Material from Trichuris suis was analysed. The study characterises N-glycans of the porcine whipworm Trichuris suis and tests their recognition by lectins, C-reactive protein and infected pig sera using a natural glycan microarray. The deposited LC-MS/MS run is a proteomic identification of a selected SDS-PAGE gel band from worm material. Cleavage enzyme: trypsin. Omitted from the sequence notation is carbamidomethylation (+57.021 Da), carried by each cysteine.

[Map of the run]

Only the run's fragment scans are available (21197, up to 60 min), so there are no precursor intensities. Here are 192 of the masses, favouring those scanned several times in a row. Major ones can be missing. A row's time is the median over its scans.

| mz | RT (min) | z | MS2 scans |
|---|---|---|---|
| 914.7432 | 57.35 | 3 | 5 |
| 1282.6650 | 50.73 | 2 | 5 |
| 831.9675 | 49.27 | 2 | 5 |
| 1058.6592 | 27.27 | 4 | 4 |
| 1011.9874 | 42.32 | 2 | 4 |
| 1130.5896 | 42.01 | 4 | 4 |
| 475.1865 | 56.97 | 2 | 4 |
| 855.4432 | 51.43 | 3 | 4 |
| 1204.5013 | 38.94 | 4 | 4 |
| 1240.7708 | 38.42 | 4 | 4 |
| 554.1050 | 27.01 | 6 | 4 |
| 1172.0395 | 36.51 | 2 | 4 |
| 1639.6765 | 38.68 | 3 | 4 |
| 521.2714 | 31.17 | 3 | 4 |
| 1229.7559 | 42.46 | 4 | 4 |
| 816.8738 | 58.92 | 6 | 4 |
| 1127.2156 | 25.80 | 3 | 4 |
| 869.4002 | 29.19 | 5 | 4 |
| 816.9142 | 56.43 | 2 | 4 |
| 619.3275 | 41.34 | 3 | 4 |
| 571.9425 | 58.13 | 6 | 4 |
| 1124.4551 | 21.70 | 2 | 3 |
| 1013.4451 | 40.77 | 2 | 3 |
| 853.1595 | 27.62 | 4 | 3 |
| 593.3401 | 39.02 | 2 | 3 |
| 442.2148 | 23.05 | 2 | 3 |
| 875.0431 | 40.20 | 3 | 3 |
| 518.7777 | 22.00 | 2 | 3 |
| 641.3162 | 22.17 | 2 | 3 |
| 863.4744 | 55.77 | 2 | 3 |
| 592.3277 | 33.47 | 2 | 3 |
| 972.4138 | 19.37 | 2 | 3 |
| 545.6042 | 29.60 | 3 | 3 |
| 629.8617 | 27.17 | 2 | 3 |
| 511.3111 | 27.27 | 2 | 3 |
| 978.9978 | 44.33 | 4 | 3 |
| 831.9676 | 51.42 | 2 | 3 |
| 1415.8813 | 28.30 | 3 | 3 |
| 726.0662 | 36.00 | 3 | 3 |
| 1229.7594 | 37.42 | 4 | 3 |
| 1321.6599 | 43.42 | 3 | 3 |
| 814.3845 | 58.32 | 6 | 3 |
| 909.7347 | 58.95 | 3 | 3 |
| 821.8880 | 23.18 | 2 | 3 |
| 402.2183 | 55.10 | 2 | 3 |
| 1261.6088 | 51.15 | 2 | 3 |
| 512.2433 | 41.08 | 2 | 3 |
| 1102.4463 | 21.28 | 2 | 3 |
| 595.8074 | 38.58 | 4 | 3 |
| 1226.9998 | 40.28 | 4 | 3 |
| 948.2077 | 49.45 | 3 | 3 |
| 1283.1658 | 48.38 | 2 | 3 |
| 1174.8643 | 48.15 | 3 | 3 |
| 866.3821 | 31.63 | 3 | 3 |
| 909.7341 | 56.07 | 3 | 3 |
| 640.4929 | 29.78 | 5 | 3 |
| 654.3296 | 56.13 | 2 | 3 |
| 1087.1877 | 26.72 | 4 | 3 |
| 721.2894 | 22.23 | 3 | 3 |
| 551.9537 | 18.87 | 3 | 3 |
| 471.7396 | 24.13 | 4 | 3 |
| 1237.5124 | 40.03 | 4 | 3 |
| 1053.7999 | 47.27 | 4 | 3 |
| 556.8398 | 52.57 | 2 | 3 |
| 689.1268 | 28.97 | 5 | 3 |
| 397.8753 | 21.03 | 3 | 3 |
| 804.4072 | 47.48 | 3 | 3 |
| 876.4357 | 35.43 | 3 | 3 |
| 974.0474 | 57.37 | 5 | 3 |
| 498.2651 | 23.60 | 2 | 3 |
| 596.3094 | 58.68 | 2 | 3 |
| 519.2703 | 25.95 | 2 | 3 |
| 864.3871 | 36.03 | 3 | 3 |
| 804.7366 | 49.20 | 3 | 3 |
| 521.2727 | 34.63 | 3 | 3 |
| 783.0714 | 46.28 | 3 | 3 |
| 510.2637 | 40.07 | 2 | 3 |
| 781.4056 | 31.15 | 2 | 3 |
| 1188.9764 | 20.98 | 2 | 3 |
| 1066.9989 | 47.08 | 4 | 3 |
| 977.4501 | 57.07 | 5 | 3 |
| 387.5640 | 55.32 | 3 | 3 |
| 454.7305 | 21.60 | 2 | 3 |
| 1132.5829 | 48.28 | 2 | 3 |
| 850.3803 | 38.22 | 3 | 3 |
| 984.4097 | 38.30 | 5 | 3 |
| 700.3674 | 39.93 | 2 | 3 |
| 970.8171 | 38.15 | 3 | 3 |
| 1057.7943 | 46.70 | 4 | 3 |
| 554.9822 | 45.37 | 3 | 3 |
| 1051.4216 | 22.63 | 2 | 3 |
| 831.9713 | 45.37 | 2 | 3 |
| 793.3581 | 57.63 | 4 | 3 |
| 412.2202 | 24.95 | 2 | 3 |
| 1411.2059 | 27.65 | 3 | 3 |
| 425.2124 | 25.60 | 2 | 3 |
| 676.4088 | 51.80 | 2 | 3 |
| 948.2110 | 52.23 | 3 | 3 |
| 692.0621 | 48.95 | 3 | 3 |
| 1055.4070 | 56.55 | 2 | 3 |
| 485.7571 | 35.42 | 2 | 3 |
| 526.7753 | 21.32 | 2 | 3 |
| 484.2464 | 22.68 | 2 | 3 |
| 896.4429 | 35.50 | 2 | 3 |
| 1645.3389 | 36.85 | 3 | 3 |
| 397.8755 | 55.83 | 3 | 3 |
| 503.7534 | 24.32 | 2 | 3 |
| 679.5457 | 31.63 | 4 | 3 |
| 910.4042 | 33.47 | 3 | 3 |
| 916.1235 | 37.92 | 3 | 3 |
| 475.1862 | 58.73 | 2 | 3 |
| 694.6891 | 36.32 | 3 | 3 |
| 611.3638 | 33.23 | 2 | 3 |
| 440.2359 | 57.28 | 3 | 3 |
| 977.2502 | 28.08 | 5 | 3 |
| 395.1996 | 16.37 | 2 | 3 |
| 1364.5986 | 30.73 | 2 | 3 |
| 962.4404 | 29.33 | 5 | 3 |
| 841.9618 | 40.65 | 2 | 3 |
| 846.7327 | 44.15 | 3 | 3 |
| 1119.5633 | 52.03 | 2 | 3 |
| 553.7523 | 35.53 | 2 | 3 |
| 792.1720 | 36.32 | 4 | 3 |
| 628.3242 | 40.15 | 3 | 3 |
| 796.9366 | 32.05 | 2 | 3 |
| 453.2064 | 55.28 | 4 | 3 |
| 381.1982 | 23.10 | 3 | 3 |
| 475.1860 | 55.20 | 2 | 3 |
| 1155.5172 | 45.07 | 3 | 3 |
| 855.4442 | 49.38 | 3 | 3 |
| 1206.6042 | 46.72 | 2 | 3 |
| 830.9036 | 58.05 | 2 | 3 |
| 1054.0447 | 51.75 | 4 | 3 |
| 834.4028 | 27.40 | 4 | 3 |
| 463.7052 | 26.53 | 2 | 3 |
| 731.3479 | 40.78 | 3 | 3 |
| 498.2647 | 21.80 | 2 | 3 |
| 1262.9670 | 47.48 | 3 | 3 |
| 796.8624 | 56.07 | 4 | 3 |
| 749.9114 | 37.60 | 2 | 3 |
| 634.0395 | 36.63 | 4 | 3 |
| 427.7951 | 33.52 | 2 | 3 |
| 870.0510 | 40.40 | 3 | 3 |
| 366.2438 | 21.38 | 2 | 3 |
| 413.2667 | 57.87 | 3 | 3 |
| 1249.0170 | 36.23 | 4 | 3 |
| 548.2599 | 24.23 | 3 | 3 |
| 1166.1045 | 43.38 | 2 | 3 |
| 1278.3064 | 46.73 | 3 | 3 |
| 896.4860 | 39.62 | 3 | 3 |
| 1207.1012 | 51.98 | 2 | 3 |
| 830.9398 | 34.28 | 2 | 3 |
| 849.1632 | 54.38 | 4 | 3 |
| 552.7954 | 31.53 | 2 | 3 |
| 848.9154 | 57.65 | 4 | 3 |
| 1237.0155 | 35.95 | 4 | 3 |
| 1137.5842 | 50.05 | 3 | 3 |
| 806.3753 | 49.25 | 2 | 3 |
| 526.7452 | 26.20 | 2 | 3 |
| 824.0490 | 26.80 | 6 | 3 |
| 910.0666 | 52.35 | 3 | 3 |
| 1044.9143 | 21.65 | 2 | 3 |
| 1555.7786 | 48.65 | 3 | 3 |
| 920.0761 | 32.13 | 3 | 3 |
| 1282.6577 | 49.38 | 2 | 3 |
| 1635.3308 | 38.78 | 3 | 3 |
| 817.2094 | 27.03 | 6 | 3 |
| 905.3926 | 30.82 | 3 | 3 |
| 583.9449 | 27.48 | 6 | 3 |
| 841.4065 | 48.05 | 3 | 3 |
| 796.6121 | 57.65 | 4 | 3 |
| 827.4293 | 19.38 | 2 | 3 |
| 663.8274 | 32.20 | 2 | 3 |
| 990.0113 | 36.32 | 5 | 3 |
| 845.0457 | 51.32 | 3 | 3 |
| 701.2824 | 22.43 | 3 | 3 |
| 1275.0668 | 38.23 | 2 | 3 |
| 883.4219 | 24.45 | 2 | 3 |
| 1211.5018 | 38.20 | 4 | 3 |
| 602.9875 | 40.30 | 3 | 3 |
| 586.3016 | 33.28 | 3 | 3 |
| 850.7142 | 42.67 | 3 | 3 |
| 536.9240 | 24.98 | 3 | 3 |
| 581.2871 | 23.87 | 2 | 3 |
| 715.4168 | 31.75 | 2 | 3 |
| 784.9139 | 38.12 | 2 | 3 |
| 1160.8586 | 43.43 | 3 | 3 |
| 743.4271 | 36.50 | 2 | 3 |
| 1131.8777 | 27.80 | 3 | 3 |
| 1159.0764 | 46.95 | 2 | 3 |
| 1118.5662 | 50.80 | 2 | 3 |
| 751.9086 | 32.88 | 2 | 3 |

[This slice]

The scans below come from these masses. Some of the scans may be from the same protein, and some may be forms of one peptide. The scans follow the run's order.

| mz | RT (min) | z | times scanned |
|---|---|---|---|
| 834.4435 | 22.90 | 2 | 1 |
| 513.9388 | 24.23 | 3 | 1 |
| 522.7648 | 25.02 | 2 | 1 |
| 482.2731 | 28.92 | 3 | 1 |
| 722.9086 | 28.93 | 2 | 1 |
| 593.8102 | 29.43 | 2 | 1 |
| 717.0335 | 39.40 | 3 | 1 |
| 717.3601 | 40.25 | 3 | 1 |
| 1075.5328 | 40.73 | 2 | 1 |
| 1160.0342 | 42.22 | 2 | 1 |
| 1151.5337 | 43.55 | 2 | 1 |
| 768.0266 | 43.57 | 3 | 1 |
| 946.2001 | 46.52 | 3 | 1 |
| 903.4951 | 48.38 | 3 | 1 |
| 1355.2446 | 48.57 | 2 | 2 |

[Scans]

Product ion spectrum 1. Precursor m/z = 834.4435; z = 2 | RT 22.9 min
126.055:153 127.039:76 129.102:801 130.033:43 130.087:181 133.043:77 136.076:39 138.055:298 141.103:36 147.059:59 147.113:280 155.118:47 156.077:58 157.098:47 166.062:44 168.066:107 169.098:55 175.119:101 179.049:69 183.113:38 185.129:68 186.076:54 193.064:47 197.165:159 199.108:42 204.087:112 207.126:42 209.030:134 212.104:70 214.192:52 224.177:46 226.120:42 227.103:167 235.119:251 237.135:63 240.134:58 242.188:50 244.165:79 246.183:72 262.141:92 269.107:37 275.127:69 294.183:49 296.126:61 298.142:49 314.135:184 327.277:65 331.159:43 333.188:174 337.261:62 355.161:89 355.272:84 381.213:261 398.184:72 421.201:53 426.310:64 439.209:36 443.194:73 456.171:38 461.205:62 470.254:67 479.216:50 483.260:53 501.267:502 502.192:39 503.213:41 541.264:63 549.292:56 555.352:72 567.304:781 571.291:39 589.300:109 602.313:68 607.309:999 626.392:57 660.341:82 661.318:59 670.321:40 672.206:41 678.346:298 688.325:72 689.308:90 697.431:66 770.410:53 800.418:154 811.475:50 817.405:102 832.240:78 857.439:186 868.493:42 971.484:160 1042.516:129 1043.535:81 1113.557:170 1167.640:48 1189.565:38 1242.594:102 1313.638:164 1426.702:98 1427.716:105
Fragment assignments: 147.113 -> y1 +K; 262.141 -> y2 +D; 501.267 -> y5 +PAA; 602.313 -> y6 +T; 800.418 -> y8 +PT; 857.439 -> y9 +G; 971.484 -> y10 +N; 1042.516 -> y11 +A; 1113.557 -> y12 +A; 1242.594 -> y13 +E; 1313.638 -> y14 +A; 770.410 -> y16++ +II; 242.188 -> b2 +KI; 355.272 -> b3 +I; 426.310 -> b4 +A; 555.352 -> b5 +E; 626.392 -> b6 +A; 697.431 -> b7 +A; 811.475 -> b8 +N; 868.493 -> b9 +G; 1167.640 -> b12 +PTT; 129.102 -> y1-H2O; 130.087 -> y1-NH3; 483.260 -> y5-H2O; 224.177 -> b2-H2O; 337.261 -> b3-H2O; 214.192 -> a2; 327.277 -> a3; 240.134 -> internal-PAA; 355.161 -> internal-PAAD
Peptide candidates:
1) KIIAEAANGPTTPAADK (very likely)
Source protein: Glutamate dehydrogenase (M514_20725, A0A085NCA9)

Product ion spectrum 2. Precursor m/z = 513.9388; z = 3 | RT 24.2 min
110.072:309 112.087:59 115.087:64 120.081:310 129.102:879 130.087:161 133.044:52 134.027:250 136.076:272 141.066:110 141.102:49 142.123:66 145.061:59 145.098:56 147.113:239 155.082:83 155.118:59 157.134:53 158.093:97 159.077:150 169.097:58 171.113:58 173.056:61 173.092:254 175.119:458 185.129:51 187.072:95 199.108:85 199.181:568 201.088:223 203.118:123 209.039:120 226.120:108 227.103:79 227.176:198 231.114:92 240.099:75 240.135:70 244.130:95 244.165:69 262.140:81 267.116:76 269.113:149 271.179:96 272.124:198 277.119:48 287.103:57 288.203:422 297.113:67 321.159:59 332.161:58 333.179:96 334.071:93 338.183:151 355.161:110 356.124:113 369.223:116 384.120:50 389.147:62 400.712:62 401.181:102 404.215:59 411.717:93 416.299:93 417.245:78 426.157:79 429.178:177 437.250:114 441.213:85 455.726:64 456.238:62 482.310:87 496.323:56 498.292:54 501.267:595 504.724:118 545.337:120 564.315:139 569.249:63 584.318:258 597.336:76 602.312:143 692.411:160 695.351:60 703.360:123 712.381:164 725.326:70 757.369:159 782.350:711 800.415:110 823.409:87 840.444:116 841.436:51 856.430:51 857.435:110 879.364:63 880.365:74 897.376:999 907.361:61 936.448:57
Against scan 1, this peptide measures about 128.08 Da lighter. Recurring here: that scan's y1, y2, y5, y6, y8 and y9.
Fragment assignments: 147.113 -> y1 +K; 262.140 -> y2 +D; 333.179 -> y3 +A; 404.215 -> y4 +A; 501.267 -> y5 +P; 602.312 -> y6 +T; 703.360 -> y7 +T; 800.415 -> y8 +P; 400.712 -> y8++; 857.435 -> y9 +G; 227.176 -> b2 +II; 498.292 -> b5 +AEA; 129.102 -> y1-H2O; 130.087 -> y1-NH3; 244.130 -> y2-H2O; 199.181 -> a2
Peptide candidates:
1) IIAEAANGPTTPAADK (near certain)
Source protein: Glutamate dehydrogenase (M514_20725, A0A085NCA9)
Looks chimeric with: TAVCDIPPR, charge 2, m/z 514.76; its peaks: 173.092 -> b2; 175.119 -> y1; 369.223 -> y3; 482.310 -> y4; 597.336 -> y5; 757.369 -> y6; 856.430 -> y7

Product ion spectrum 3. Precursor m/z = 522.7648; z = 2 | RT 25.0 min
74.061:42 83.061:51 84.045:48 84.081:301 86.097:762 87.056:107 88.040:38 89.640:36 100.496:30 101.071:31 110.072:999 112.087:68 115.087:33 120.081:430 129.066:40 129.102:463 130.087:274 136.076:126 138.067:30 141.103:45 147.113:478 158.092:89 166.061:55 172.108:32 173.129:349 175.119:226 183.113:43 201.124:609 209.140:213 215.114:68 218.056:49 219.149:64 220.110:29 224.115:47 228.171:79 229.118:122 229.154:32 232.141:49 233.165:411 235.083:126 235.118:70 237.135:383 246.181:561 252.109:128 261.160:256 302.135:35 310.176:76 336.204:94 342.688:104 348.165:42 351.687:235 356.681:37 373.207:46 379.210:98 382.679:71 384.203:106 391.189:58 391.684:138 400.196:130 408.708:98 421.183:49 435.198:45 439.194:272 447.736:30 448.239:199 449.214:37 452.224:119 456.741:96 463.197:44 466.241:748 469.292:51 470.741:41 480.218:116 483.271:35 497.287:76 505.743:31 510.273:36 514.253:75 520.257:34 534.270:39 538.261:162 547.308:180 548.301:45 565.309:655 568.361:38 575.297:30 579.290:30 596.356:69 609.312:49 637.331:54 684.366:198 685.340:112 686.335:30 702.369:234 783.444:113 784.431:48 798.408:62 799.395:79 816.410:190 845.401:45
Fragment assignments: 175.119 -> y1 +R; 232.141 -> y2 +G; 379.210 -> y3 +F; 466.241 -> y4 +S; 565.309 -> y5 +V; 702.369 -> y6 +H; 351.687 -> y6++; 816.410 -> y7 +N; 408.708 -> y7++; 229.118 -> b2 +DL; 480.218 -> b4 +NH; 579.290 -> b5 +V; 158.092 -> y1-NH3; 215.114 -> y2-NH3; 449.214 -> y4-NH3; 685.340 -> y6-NH3; 798.408 -> y7-H2O; 400.196 -> y7-NH3++; 456.741 -> y8-NH3++; 463.197 -> b4-NH3; 88.040 -> a1; 201.124 -> a2; 452.224 -> a4; 514.253 -> prec-NH3++; 209.140 -> internal-HV-CO; 224.115 -> internal-NH-CO; 237.135 -> internal-HV; 252.109 -> internal-NH; 86.097 -> L/I immonium; 87.056 -> N immonium; 110.072 -> H immonium; 112.087 -> R-NH3 immonium; 120.081 -> F immonium
Peptide candidates:
1) DLNHVSFGR (near certain)
Source protein: Glutamate dehydrogenase (M514_20725, A0A085NCA9)
Looks chimeric with: IFVHVSDVK, charge 2, m/z 522.30; its peaks: 147.113 -> y1; 246.181 -> y2; 261.160 -> b2; 448.239 -> y4; 497.287 -> b4; 547.308 -> y5; 596.356 -> b5; 684.366 -> y6

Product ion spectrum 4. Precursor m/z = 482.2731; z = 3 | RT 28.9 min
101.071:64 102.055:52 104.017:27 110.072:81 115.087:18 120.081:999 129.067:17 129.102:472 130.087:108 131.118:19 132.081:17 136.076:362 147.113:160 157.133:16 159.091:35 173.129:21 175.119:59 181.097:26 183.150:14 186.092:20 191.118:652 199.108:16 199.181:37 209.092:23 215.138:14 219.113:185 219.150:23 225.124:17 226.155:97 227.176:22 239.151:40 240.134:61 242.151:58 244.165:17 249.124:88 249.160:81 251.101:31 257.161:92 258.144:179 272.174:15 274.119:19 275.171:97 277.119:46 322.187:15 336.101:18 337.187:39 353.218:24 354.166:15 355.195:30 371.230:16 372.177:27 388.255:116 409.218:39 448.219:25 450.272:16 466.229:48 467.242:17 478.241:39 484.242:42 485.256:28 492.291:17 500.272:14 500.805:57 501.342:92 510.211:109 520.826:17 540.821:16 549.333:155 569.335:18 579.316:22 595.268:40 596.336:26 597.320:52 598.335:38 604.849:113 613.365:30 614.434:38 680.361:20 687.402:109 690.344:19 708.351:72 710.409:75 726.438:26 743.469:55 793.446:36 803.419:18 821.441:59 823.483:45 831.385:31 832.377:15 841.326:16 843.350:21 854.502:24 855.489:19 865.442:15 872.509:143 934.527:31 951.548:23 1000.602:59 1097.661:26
Fragment assignments: 147.113 -> y1 +K; 275.171 -> y2 +Q; 388.255 -> y3 +L; 501.342 -> y4 +L; 743.469 -> y6 +EL; 872.509 -> y7 +E; 1000.602 -> y8 +K; 500.805 -> y8++; 1097.661 -> y9 +P; 549.333 -> y9++; 219.113 -> b2 +AF; 831.385 -> b7; 129.102 -> y1-H2O; 130.087 -> y1-NH3; 257.161 -> y2-H2O; 258.144 -> y2-NH3; 371.230 -> y3-NH3; 726.438 -> y6-NH3; 854.502 -> y7-H2O; 855.489 -> y7-NH3; 492.291 -> y8-NH3++; 540.821 -> y9-NH3++; 604.849 -> y10-H2O++; 191.118 -> a2; 199.181 -> internal-LL-CO; 226.155 -> internal-PK; 227.176 -> internal-LL; 242.151 -> internal-LQ; 249.124 -> internal-FE-CO; 277.119 -> internal-FE; 337.187 -> internal-EPK-H2O; 354.166 -> internal-EEL-H2O; 355.195 -> internal-EPK; 372.177 -> internal-EEL; 484.242 -> internal-EPKE; 500.272 -> internal-KEEL; 597.320 -> internal-PKEEL; 710.409 -> internal-PKEELL; 101.071 -> Q immonium; 102.055 -> E immonium; 120.081 -> F immonium
Peptide candidates:
1) AFEPKEELLLQK (near certain)
Source protein: Glutamate dehydrogenase (M514_20725, A0A085NCA9)

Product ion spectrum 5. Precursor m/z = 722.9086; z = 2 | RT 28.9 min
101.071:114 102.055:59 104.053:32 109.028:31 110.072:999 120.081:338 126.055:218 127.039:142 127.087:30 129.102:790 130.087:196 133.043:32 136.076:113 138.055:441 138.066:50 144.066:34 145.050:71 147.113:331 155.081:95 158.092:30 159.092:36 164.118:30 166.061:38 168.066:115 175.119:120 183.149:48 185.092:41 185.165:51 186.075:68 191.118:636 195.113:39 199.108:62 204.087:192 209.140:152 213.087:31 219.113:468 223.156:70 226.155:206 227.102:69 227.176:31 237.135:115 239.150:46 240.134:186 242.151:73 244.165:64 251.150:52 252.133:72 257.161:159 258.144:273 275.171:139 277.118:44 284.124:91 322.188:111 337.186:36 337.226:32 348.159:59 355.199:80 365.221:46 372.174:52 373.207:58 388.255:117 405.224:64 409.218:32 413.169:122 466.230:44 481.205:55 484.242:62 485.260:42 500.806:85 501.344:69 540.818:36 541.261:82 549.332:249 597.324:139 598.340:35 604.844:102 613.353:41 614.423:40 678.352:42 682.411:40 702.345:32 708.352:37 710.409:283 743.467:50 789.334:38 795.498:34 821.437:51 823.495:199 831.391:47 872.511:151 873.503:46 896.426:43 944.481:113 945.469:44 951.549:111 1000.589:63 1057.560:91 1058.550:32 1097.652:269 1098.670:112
The same neutral mass as scan 4, in a different charge state and at about the same time. Shared peaks include that scan's y2, y3, y4, y6, y7, y8++, y9 and y9++.
Fragment assignments: 147.113 -> y1 +K; 275.171 -> y2 +Q; 388.255 -> y3 +L; 501.344 -> y4 +L; 614.423 -> y5 +L; 743.467 -> y6 +E; 872.511 -> y7 +E; 500.806 -> y8++ +K; 1097.652 -> y9 +P; 549.332 -> y9++; 219.113 -> b2 +AF; 348.159 -> b3 +E; 702.345 -> b6 +PKE; 831.391 -> b7 +E; 944.481 -> b8 +L; 1057.560 -> b9 +L; 129.102 -> y1-H2O; 130.087 -> y1-NH3; 257.161 -> y2-H2O; 258.144 -> y2-NH3; 540.818 -> y9-NH3++; 604.844 -> y10-H2O++; 191.118 -> a2; 337.186 -> internal-EPK-H2O; 355.199 -> internal-EPK; 372.174 -> internal-EEL; 484.242 -> internal-EPKE; 485.260 -> internal-EELL; 597.324 -> internal-PKEEL; 710.409 -> internal-PKEELL; 101.071 -> Q immonium; 102.055 -> E immonium; 120.081 -> F immonium
Peptide candidates:
1) AFEPKEELLLQK (near certain)
Source protein: Glutamate dehydrogenase (M514_20725, A0A085NCA9)

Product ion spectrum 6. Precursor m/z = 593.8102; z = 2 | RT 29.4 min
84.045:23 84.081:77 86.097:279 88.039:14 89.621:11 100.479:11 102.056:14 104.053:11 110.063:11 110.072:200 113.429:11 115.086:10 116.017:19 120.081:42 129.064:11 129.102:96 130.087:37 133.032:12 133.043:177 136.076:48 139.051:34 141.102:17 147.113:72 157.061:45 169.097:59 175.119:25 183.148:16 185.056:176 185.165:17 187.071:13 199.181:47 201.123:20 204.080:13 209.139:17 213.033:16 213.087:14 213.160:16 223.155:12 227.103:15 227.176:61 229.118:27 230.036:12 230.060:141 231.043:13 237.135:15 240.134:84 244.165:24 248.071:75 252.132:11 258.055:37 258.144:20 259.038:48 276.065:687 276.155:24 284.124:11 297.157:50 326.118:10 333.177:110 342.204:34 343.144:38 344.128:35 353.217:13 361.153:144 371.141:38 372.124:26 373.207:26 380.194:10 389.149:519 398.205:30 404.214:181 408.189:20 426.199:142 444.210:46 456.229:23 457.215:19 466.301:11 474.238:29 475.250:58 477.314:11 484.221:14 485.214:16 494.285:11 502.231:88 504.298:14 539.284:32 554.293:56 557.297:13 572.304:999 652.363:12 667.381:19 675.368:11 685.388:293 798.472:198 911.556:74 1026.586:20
Fragment assignments: 147.113 -> y1 +K; 276.155 -> y2 +E; 333.177 -> y3 +G; 404.214 -> y4 +A; 475.250 -> y5 +A; 572.304 -> y6 +P; 685.388 -> y7 +I; 798.472 -> y8 +L; 911.556 -> y9 +I; 1026.586 -> y10 +D; 276.065 -> b2 +CD; 389.149 -> b3 +I; 502.231 -> b4 +L; 129.102 -> y1-H2O; 130.087 -> y1-NH3; 258.144 -> y2-H2O; 554.293 -> y6-H2O; 667.381 -> y7-H2O; 258.055 -> b2-H2O; 371.141 -> b3-H2O; 484.221 -> b4-H2O; 133.043 -> a1; 248.071 -> a2; 361.153 -> a3; 474.238 -> a4; 141.102 -> internal-PA-CO; 169.097 -> internal-PA; 187.071 -> internal-GE; 199.181 -> internal-IL-CO; 201.123 -> internal-DI-CO; 227.176 -> internal-IL; 229.118 -> internal-DI; 240.134 -> internal-PAA; 297.157 -> internal-PAAG; 342.204 -> internal-DIL; 353.217 -> internal-IPAA; 426.199 -> internal-PAAGE; 84.045 -> E-H2O immonium; 84.081 -> K-NH3 immonium; 86.097 -> L/I immonium; 88.039 -> D immonium; 102.056 -> E immonium
Peptide candidates:
1) CDILIPAAGEK (near certain)
Source protein: Glutamate dehydrogenase (M514_20725, A0A085NCA9)

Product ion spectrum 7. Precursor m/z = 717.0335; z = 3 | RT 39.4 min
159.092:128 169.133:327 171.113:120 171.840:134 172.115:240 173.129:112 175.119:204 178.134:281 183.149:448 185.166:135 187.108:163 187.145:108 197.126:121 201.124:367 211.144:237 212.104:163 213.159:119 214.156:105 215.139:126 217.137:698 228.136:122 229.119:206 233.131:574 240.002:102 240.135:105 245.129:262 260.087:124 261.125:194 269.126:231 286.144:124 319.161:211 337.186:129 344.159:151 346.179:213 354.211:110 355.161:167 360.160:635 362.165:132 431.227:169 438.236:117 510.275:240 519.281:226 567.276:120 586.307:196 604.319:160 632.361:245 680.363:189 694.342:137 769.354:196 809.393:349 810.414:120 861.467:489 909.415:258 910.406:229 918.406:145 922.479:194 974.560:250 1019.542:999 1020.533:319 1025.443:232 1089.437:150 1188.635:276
Fragment assignments: 438.236 -> y3 +QYK; 567.276 -> y4 +E; 680.363 -> y5 +L; 809.393 -> y6 +E; 922.479 -> y7 +L; 1019.542 -> y8 +P; 510.275 -> y8++; 260.087 -> b3 +DGS; 918.406 -> b9; 355.161 -> b4-H2O
Peptide candidates:
1) DGSIYNPNGIVPLELEQYK (very likely)
Source protein: Glutamate dehydrogenase (M514_20725, A0A085NCA9)
Looks chimeric with: MLDVLTQLSLDGK, charge 2, m/z 716.89; its peaks: 319.161 -> y3; 360.160 -> b3; 519.281 -> y5; 632.361 -> y6; 861.467 -> y8

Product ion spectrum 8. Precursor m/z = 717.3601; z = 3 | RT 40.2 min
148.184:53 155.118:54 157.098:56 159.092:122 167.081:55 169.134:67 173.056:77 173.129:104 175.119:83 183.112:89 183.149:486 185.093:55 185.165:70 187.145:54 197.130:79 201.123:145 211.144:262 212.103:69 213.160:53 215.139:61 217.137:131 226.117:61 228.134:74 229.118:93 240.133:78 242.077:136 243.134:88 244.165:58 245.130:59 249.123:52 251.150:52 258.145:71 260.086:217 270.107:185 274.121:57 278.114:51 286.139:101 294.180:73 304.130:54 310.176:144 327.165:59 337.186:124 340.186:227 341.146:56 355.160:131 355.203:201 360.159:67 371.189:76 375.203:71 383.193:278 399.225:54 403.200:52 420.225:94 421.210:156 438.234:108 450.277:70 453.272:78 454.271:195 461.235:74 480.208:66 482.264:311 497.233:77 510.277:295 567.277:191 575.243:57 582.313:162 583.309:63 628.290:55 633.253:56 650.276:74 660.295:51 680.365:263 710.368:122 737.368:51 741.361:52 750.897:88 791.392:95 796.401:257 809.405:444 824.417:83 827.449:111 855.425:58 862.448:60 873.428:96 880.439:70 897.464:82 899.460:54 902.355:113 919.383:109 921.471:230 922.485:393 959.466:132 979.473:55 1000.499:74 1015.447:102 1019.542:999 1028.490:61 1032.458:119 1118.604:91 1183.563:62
Relative to scan 7, the neutral mass is about 0.98 Da heavier. The peaks in common include that scan's b3, y3, y4, y5, y6, y7, y8 and y8++. Shifted by that mass: that scan's b9 to 919.383.
Fragment assignments: 310.176 -> y2 +YK; 438.234 -> y3 +Q; 567.277 -> y4 +E; 680.365 -> y5 +L; 809.405 -> y6 +E; 922.485 -> y7 +L; 1019.542 -> y8 +P; 510.277 -> y8++; 1118.604 -> y9 +V; 750.897 -> y13++; 173.056 -> b2 +DG; 260.086 -> b3 +S; 650.276 -> b6 +IYN; 919.383 -> b9 +PN[+0.9840]G; 1032.458 -> b10 +I; 420.225 -> y3-H2O; 421.210 -> y3-NH3; 791.392 -> y6-H2O; 880.439 -> y15-H2O++; 242.077 -> b3-H2O; 355.160 -> b4-H2O; 633.253 -> b6-NH3; 902.355 -> b9-NH3; 1015.447 -> b10-NH3; 240.133 -> internal-GSI-H2O; 258.145 -> internal-GSI; 270.107 -> internal-PN[+0.9840]G; 286.139 -> internal-N[+0.9840]GI; 340.186 -> internal-PLE; 371.189 -> internal-LEQ; 383.193 -> internal-PN[+0.9840]GI; 453.272 -> internal-PLEL; 482.264 -> internal-PN[+0.9840]GIV; 582.313 -> internal-PLELE; 710.368 -> internal-PLELEQ
Peptide candidates:
1) DGSIYNPN[+0.9840]GIVPLELEQYK (very likely)
Source protein: Glutamate dehydrogenase (M514_20725, A0A085NCA9)

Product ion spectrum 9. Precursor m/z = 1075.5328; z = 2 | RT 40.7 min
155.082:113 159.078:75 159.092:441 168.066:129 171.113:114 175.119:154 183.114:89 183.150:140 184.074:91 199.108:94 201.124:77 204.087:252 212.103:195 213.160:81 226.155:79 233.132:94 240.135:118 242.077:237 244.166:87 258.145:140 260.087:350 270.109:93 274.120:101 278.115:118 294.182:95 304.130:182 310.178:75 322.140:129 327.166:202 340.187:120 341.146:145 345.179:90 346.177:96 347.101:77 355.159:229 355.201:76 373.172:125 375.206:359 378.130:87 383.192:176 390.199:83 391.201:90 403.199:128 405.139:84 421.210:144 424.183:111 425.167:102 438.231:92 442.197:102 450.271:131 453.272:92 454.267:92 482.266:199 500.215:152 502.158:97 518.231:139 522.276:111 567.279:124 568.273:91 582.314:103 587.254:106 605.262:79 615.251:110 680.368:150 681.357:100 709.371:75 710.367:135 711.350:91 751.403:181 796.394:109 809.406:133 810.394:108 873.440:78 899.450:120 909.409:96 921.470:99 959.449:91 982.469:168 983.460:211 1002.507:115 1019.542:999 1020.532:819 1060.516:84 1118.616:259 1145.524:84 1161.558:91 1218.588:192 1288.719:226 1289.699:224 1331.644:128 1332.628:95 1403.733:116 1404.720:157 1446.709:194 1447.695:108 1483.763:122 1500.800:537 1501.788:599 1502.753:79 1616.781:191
The same neutral mass as scan 8, at another charge and at about the same time. Recurring here: scan 8's b3, y2, y3, y4, y5, y6, y8 and y9.
Fragment assignments: 310.178 -> y2 +YK; 438.231 -> y3 +Q; 567.279 -> y4 +E; 680.368 -> y5 +L; 809.406 -> y6 +E; 1019.542 -> y8 +PL; 1118.616 -> y9 +V; 1288.719 -> y11 +GI; 1403.733 -> y12 +N[+0.9840]; 1500.800 -> y13 +P; 260.087 -> b3 +DGS; 373.172 -> b4 +I; 421.210 -> y3-NH3; 1002.507 -> y8-NH3; 1483.763 -> y13-NH3; 242.077 -> b3-H2O; 355.159 -> b4-H2O; 518.231 -> b5-H2O; 345.179 -> a4; 240.135 -> internal-GSI-H2O; 258.145 -> internal-GSI; 270.109 -> internal-PN[+0.9840]G; 340.187 -> internal-PLE; 383.192 -> internal-PN[+0.9840]GI; 391.201 -> internal-IYN; 453.272 -> internal-PLEL; 482.266 -> internal-PN[+0.9840]GIV; 582.314 -> internal-PLELE
Peptide candidates:
1) DGSIYNPN[+0.9840]GIVPLELEQYK (very likely)
Source protein: Glutamate dehydrogenase (M514_20725, A0A085NCA9)

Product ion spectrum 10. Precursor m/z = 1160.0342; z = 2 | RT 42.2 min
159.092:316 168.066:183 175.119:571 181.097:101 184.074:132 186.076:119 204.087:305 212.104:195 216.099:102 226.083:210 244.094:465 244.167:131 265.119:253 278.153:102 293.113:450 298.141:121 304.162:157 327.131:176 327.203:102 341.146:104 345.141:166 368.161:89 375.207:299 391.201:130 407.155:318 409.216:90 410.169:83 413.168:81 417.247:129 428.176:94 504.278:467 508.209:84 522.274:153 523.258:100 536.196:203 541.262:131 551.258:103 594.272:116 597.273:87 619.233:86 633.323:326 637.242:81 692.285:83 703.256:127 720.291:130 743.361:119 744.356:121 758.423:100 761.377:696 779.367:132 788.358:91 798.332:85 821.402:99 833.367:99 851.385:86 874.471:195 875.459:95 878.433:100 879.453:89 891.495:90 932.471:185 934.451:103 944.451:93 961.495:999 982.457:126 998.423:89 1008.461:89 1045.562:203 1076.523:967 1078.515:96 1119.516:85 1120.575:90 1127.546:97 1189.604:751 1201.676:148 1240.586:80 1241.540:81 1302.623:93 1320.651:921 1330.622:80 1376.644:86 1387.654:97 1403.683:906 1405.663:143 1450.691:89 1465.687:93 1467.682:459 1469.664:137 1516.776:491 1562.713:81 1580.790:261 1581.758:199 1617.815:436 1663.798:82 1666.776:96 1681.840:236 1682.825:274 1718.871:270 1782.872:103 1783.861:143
Fragment assignments: 175.119 -> y1 +R; 304.162 -> y2 +E; 417.247 -> y3 +L; 504.278 -> y4 +S; 633.323 -> y5 +E; 761.377 -> y6 +Q; 874.471 -> y7 +I; 961.495 -> y8 +S; 1076.523 -> y9 +D; 1189.604 -> y10 +L; 1320.651 -> y11 +M; 1467.682 -> y12 +M[+15.9949]; 1580.790 -> y13 +L; 1681.840 -> y14 +T; 1782.872 -> y15 +T; 293.113 -> b2 +YE; 407.155 -> b3 +N; 536.196 -> b4 +E; 637.242 -> b5 +T; 851.385 -> b7 +TL; 998.423 -> b8 +M[+15.9949]; 743.361 -> y6-H2O; 744.356 -> y6-NH3; 1302.623 -> y11-H2O; 1403.683 -> y12-CH4SO; 1516.776 -> y13-CH4SO; 1617.815 -> y14-CH4SO; 1663.798 -> y14-H2O; 1718.871 -> y15-CH4SO; 619.233 -> b5-H2O; 720.291 -> b6-H2O; 833.367 -> b7-H2O; 265.119 -> a2; 508.209 -> a4; 216.099 -> internal-EN-CO; 226.083 -> internal-EN-H2O; 244.094 -> internal-EN; 327.131 -> internal-NET-H2O; 345.141 -> internal-NET; 1783.861 -> y15 M+1
Peptide candidates:
1) YENETTLM[+15.9949]MLDSIQESLER selected as M+1 (near certain)
Source protein: Glutamate dehydrogenase (M514_20725, A0A085NCA9)

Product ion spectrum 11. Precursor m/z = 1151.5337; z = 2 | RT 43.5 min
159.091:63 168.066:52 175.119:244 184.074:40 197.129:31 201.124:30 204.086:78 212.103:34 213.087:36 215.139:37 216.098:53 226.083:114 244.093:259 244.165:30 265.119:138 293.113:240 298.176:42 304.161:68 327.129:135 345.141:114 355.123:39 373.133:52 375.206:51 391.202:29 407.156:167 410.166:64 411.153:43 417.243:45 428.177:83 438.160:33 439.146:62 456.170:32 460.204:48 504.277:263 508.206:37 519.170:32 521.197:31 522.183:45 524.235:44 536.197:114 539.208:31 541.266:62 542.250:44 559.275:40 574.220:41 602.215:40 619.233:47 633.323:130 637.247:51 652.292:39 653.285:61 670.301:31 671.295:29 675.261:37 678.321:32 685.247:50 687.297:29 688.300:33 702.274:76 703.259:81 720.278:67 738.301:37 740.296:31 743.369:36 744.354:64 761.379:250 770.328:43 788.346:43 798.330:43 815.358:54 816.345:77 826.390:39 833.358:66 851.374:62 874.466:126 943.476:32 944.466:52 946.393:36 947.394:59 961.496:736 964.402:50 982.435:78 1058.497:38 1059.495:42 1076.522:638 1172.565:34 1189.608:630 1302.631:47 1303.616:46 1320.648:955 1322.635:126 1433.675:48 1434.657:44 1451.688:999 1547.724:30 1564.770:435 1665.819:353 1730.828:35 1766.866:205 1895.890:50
Fragment assignments: 175.119 -> y1 +R; 304.161 -> y2 +E; 417.243 -> y3 +L; 504.277 -> y4 +S; 633.323 -> y5 +E; 761.379 -> y6 +Q; 874.466 -> y7 +I; 961.496 -> y8 +S; 1076.522 -> y9 +D; 1189.608 -> y10 +L; 1320.648 -> y11 +M; 1451.688 -> y12 +M; 1564.770 -> y13 +L; 1665.819 -> y14 +T; 1766.866 -> y15 +T; 293.113 -> b2 +YE; 407.156 -> b3 +N; 536.197 -> b4 +E; 637.247 -> b5 +T; 738.301 -> b6 +T; 851.374 -> b7 +L; 743.369 -> y6-H2O; 744.354 -> y6-NH3; 943.476 -> y8-H2O; 944.466 -> y8-NH3; 1059.495 -> y9-NH3; 1302.631 -> y11-H2O; 1303.616 -> y11-NH3; 1433.675 -> y12-H2O; 1434.657 -> y12-NH3; 519.170 -> b4-NH3; 619.233 -> b5-H2O; 720.278 -> b6-H2O; 964.402 -> b8-H2O; 265.119 -> a2; 508.206 -> a4; 197.129 -> internal-TL-H2O; 201.124 -> internal-SI; 215.139 -> internal-TL; 216.098 -> internal-EN-CO; 226.083 -> internal-EN-H2O; 244.093 -> internal-EN; 327.129 -> internal-NET-H2O; 345.141 -> internal-NET; 355.123 -> internal-ENE-H2O; 373.133 -> internal-ENE
Peptide candidates:
1) YENETTLMMLDSIQESLER (near certain)
Source protein: Glutamate dehydrogenase (M514_20725, A0A085NCA9)

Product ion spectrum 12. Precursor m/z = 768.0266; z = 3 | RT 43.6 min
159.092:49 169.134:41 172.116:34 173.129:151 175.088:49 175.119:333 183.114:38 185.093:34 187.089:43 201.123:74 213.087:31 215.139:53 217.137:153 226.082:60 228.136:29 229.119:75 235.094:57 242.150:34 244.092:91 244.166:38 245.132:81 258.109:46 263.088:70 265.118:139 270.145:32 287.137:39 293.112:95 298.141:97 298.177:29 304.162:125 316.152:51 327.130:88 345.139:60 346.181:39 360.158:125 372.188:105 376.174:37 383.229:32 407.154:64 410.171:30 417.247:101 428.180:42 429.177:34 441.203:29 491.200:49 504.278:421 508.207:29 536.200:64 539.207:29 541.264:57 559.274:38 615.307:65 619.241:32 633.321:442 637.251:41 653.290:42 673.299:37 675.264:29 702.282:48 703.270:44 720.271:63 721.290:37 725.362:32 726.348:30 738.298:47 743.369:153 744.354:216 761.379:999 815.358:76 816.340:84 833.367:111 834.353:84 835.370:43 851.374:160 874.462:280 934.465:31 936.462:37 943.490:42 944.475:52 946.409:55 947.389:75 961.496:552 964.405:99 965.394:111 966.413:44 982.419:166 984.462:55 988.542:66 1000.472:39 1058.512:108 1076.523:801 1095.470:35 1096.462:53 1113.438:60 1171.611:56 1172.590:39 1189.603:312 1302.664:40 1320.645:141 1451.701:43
Same neutral mass as scan 11, in a different charge state and at about the same time. The peaks in common include that scan's y5, y6, y7, y8, y9, y10, y11 and y12.
Fragment assignments: 175.119 -> y1 +R; 304.162 -> y2 +E; 417.247 -> y3 +L; 504.278 -> y4 +S; 633.321 -> y5 +E; 761.379 -> y6 +Q; 874.462 -> y7 +I; 961.496 -> y8 +S; 1076.523 -> y9 +D; 1189.603 -> y10 +L; 1320.645 -> y11 +M; 1451.701 -> y12 +M; 726.348 -> y12++; 293.112 -> b2 +YE; 407.154 -> b3 +N; 536.200 -> b4 +E; 637.251 -> b5 +T; 738.298 -> b6 +T; 851.374 -> b7 +L; 982.419 -> b8 +M; 287.137 -> y2-NH3; 615.307 -> y5-H2O; 743.369 -> y6-H2O; 744.354 -> y6-NH3; 372.188 -> y6-H2O++; 943.490 -> y8-H2O; 944.475 -> y8-NH3; 1058.512 -> y9-H2O; 1171.611 -> y10-H2O; 1172.590 -> y10-NH3; 619.241 -> b5-H2O; 833.367 -> b7-H2O; 834.353 -> b7-NH3; 964.405 -> b8-H2O; 965.394 -> b8-NH3; 265.118 -> a2; 508.207 -> a4; 173.129 -> internal-SI-CO; 183.114 -> internal-SI-H2O; 201.123 -> internal-SI; 215.139 -> internal-TL; 217.137 -> internal-LM-CO; 226.082 -> internal-EN-H2O; 229.119 -> internal-LD; 235.094 -> internal-MM-CO; 242.150 -> internal-IQ; 244.092 -> internal-EN; 245.132 -> internal-LM; 258.109 -> internal-QE; 263.088 -> internal-MM; 298.141 -> internal-LDS-H2O; 316.152 -> internal-LDS; 327.130 -> internal-NET-H2O; 345.139 -> internal-NET; 346.181 -> internal-TLM; 360.158 -> internal-MLD; 376.174 -> internal-LMM; 491.200 -> internal-MMLD
Peptide candidates:
1) YENETTLMMLDSIQESLER (near certain)
Source protein: Glutamate dehydrogenase (M514_20725, A0A085NCA9)

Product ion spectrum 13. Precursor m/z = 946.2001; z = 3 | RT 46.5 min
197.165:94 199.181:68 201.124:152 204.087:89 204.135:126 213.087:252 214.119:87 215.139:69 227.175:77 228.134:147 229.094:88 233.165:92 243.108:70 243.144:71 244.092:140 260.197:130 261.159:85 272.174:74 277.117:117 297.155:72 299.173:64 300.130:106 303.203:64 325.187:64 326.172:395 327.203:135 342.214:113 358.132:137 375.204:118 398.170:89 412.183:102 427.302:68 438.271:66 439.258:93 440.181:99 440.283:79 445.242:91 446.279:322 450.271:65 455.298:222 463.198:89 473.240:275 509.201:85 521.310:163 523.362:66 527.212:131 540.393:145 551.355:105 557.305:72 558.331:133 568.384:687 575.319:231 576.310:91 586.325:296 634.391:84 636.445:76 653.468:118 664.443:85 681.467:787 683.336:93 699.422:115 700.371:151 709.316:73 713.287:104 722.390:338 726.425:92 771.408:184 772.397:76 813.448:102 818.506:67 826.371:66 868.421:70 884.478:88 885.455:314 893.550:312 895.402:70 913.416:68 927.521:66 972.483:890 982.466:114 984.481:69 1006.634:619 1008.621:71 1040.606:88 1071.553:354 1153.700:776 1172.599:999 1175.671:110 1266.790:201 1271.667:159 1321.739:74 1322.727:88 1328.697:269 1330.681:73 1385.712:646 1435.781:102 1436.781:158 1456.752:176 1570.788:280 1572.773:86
Fragment assignments: 260.197 -> y2 +LK; 446.279 -> y3 +W; 575.319 -> y4 +E; 722.390 -> y5 +F; 885.455 -> y6 +Y; 972.483 -> y7 +S; 1071.553 -> y8 +V; 1172.599 -> y9 +T; 1271.667 -> y10 +V; 1328.697 -> y11 +G; 1385.712 -> y12 +G; 1456.752 -> y13 +A; 1570.788 -> y14 +N; 243.144 -> b2 +KN; 342.214 -> b3 +V; 455.298 -> b4 +L; 568.384 -> b5 +I; 681.467 -> b6 +L; 893.550 -> b8 +PD; 1006.634 -> b9 +L; 1153.700 -> b10 +F; 1266.790 -> b11 +I; 557.305 -> y4-H2O; 868.421 -> y6-NH3; 325.187 -> b3-NH3; 438.271 -> b4-NH3; 551.355 -> b5-NH3; 664.443 -> b6-NH3; 427.302 -> a4; 653.468 -> a6; 199.181 -> internal-LI-CO; 201.124 -> internal-VT; 213.087 -> internal-PD; 214.119 -> internal-NV; 227.175 -> internal-LI; 228.134 -> internal-IN; 233.165 -> internal-LF-CO; 243.108 -> internal-NAG; 261.159 -> internal-LF; 277.117 -> internal-FE; 299.173 -> internal-INA; 300.130 -> internal-NAGG; 326.172 -> internal-LPD; 327.203 -> internal-NVL; 375.204 -> internal-FIN; 398.170 -> internal-SYF; 439.258 -> internal-ILPD; 440.181 -> internal-YFE; 463.198 -> internal-FEW; 473.240 -> internal-PDLF; 527.212 -> internal-SYFE; 586.325 -> internal-PDLFI; 700.371 -> internal-PDLFIN
Peptide candidates:
1) KNVLILPDLFINAGGVTVSYFEWLK (very likely)
Source protein: Glutamate dehydrogenase (M514_20725, A0A085NCA9)
Looks chimeric with: GGNEVNFDLQALIAFVGK, charge 2, m/z 946.50; its peaks: 204.135 -> y2; 229.094 -> b3; 303.203 -> y3; 450.271 -> y4; 521.310 -> y5; 634.391 -> y6

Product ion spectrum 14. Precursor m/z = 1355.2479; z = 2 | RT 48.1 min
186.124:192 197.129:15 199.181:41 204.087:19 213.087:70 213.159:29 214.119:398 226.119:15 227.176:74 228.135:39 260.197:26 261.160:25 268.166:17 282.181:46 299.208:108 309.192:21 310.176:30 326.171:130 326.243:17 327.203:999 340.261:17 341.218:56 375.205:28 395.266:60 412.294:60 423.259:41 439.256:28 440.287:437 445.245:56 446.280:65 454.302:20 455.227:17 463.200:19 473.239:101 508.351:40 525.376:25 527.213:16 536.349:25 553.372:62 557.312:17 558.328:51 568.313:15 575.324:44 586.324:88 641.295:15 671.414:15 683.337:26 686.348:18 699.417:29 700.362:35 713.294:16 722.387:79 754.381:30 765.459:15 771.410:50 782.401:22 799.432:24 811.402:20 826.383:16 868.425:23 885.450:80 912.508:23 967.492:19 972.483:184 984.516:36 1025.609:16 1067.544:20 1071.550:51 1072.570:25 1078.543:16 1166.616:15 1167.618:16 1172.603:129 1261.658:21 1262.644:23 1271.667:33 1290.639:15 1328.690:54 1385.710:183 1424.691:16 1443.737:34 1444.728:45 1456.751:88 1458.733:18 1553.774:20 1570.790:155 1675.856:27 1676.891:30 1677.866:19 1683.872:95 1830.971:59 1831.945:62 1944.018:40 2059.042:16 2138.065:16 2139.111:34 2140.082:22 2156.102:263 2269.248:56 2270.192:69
Fragment assignments: 260.197 -> y2 +LK; 446.280 -> y3 +W; 575.324 -> y4 +E; 722.387 -> y5 +F; 885.450 -> y6 +Y; 972.483 -> y7 +S; 1071.550 -> y8 +V; 1172.603 -> y9 +T; 1271.667 -> y10 +V; 1328.690 -> y11 +G; 1385.710 -> y12 +G; 1456.751 -> y13 +A; 1570.790 -> y14 +N; 1683.872 -> y15 +I; 1944.018 -> y17 +LF; 2059.042 -> y18 +D; 2156.102 -> y19 +P; 214.119 -> b2 +NV; 327.203 -> b3 +L; 440.287 -> b4 +I; 553.372 -> b5 +L; 765.459 -> b7 +PD; 1025.609 -> b9 +LF; 557.312 -> y4-H2O; 868.425 -> y6-NH3; 1553.774 -> y14-NH3; 309.192 -> b3-H2O; 310.176 -> b3-NH3; 423.259 -> b4-NH3; 536.349 -> b5-NH3; 186.124 -> a2; 299.208 -> a3; 412.294 -> a4; 525.376 -> a5; 199.181 -> internal-LI-CO; 213.087 -> internal-PD; 213.159 -> internal-VL; 227.176 -> internal-LI; 228.135 -> internal-IN; 261.160 -> internal-LF; 326.171 -> internal-LPD; 326.243 -> internal-VLI; 340.261 -> internal-LIL; 375.205 -> internal-FIN; 439.256 -> internal-ILPD; 463.200 -> internal-FEW; 473.239 -> internal-PDLF; 527.213 -> internal-SYFE; 586.324 -> internal-PDLFI; 700.362 -> internal-PDLFIN
Peptide candidates:
1) NVLILPDLFINAGGVTVSYFEWLK selected as M+1 (near certain)
Source protein: Glutamate dehydrogenase (M514_20725, A0A085NCA9)

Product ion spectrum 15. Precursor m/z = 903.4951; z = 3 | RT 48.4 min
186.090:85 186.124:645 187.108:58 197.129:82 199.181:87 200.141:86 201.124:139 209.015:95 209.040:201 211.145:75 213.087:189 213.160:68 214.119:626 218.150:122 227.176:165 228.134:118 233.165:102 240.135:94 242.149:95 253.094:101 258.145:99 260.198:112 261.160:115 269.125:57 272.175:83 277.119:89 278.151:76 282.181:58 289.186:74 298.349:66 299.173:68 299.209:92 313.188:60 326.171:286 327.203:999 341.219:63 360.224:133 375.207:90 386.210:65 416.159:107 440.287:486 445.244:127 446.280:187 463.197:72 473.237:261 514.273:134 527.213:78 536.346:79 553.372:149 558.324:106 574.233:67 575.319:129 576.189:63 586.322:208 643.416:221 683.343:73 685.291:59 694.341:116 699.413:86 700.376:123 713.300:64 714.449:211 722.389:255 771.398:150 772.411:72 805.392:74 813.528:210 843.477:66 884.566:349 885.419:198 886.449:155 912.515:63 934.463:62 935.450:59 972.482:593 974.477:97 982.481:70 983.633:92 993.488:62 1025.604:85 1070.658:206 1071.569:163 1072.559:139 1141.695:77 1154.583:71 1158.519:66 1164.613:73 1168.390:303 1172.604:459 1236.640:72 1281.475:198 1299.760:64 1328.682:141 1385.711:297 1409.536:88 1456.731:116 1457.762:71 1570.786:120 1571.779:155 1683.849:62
Relative to scan 13, the neutral mass is about 128.11 Da lighter. Recurring here: scan 13's y4, y5, y7, y9, y11, y12, y13 and y14. Shifted by that mass: scan 13's b10 to 1025.604 (b9 here).
Fragment assignments: 260.198 -> y2 +LK; 446.280 -> y3 +W; 575.319 -> y4 +E; 722.389 -> y5 +F; 972.482 -> y7 +SY; 1172.604 -> y9 +TV; 1328.682 -> y11 +GV; 1385.711 -> y12 +G; 1456.731 -> y13 +A; 1570.786 -> y14 +N; 214.119 -> b2 +NV; 327.203 -> b3 +L; 440.287 -> b4 +I; 553.372 -> b5 +L; 1025.604 -> b9; 1154.583 -> y9-H2O; 536.346 -> b5-NH3; 186.124 -> a2; 299.209 -> a3; 240.135 -> internal-GVT-H2O; 258.145 -> internal-GVT; 299.173 -> internal-INA; 326.171 -> internal-LPD; 463.197 -> internal-FEW; 473.237 -> internal-PDLF; 527.213 -> internal-SYFE; 586.322 -> internal-PDLFI; 1571.779 -> y14 M+1
Peptide candidates:
1) NVLILPDLFINAGGVTVSYFEWLK (near certain)
Source protein: Glutamate dehydrogenase (M514_20725, A0A085NCA9)
Looks chimeric with: DHYCTFNDDIQGTASVAVAGLLAAAK, charge 3, m/z 903.43; its peaks: 218.150 -> y2; 253.094 -> b2; 289.186 -> y3; 360.224 -> y4; 416.159 -> b3; 576.189 -> b4; 643.416 -> y7; 714.449 -> y8; 1070.658 -> y12; 1141.695 -> y13; 1299.760 -> y15; 1409.536 -> b11

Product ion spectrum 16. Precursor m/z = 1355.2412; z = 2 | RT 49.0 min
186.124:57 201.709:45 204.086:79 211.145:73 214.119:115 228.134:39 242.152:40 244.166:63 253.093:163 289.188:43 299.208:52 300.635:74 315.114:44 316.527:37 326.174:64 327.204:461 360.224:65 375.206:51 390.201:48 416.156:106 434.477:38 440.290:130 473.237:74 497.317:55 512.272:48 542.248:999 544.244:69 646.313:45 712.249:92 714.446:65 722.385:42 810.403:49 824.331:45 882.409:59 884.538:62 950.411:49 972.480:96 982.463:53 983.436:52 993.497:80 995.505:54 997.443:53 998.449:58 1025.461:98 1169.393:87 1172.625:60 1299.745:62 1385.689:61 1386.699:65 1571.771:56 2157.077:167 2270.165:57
Compared with scan 15, this peptide measures about 1.00 Da heavier. The peaks in common include that scan's b2, b3, b4, y5, y7 and y12. Moved by the same mass: scan 15's y14 to 1571.771.
Fragment assignments: 722.385 -> y5; 972.480 -> y7 +SY; 1385.689 -> y12; 1571.771 -> y14 +N[+0.9840]A; 2157.077 -> y19; 2270.165 -> y20 +L; 214.119 -> b2 +NV; 327.204 -> b3 +L; 440.290 -> b4 +I; 186.124 -> a2; 299.208 -> a3; 473.237 -> internal-PDLF; 1386.699 -> y12 M+1
Peptide candidates:
1) NVLILPDLFIN[+0.9840]AGGVTVSYFEWLK (very likely)
Source protein: Glutamate dehydrogenase (M514_20725, A0A085NCA9)

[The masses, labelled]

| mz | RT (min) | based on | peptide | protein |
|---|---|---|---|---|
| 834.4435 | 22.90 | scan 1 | KIIAEAANGPTTPAADK | Glutamate dehydrogenase (A0A085NCA9) |
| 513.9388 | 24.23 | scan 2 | IIAEAANGPTTPAADK | Glutamate dehydrogenase (A0A085NCA9) |
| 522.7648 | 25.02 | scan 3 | DLNHVSFGR | Glutamate dehydrogenase (A0A085NCA9) |
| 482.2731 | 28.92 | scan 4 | AFEPKEELLLQK | Glutamate dehydrogenase (A0A085NCA9) |
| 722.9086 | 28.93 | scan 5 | AFEPKEELLLQK | Glutamate dehydrogenase (A0A085NCA9) |
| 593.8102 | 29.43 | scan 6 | CDILIPAAGEK | Glutamate dehydrogenase (A0A085NCA9) |
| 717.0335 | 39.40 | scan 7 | DGSIYNPNGIVPLELEQYK | Glutamate dehydrogenase (A0A085NCA9) |
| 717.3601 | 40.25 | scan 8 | DGSIYNPN[+0.9840]GIVPLELEQYK | Glutamate dehydrogenase (A0A085NCA9) |
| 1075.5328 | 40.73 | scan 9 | DGSIYNPN[+0.9840]GIVPLELEQYK | Glutamate dehydrogenase (A0A085NCA9) |
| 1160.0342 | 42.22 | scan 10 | YENETTLM[+15.9949]MLDSIQESLER selected as M+1 | Glutamate dehydrogenase (A0A085NCA9) |
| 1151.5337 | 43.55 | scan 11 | YENETTLMMLDSIQESLER | Glutamate dehydrogenase (A0A085NCA9) |
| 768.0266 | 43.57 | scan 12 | YENETTLMMLDSIQESLER | Glutamate dehydrogenase (A0A085NCA9) |
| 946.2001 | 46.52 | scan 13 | KNVLILPDLFINAGGVTVSYFEWLK | Glutamate dehydrogenase (A0A085NCA9) |
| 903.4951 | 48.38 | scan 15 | NVLILPDLFINAGGVTVSYFEWLK | Glutamate dehydrogenase (A0A085NCA9) |
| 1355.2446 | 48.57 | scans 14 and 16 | NVLILPDLFINAGGVTVSYFEWLK selected as M+1 | Glutamate dehydrogenase (A0A085NCA9) |

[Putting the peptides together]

- Scans 1, 2, 3, 4, 5, 6, 7, 8, 9, 10, 11, 12, 13, 14, 15 and 16: 9 peptides of Glutamate dehydrogenase (M514_20725, A0A085NCA9). These scans cover residues 216-234, 261-283, 296-312, 317-350 and 355-373 of its 455 residues.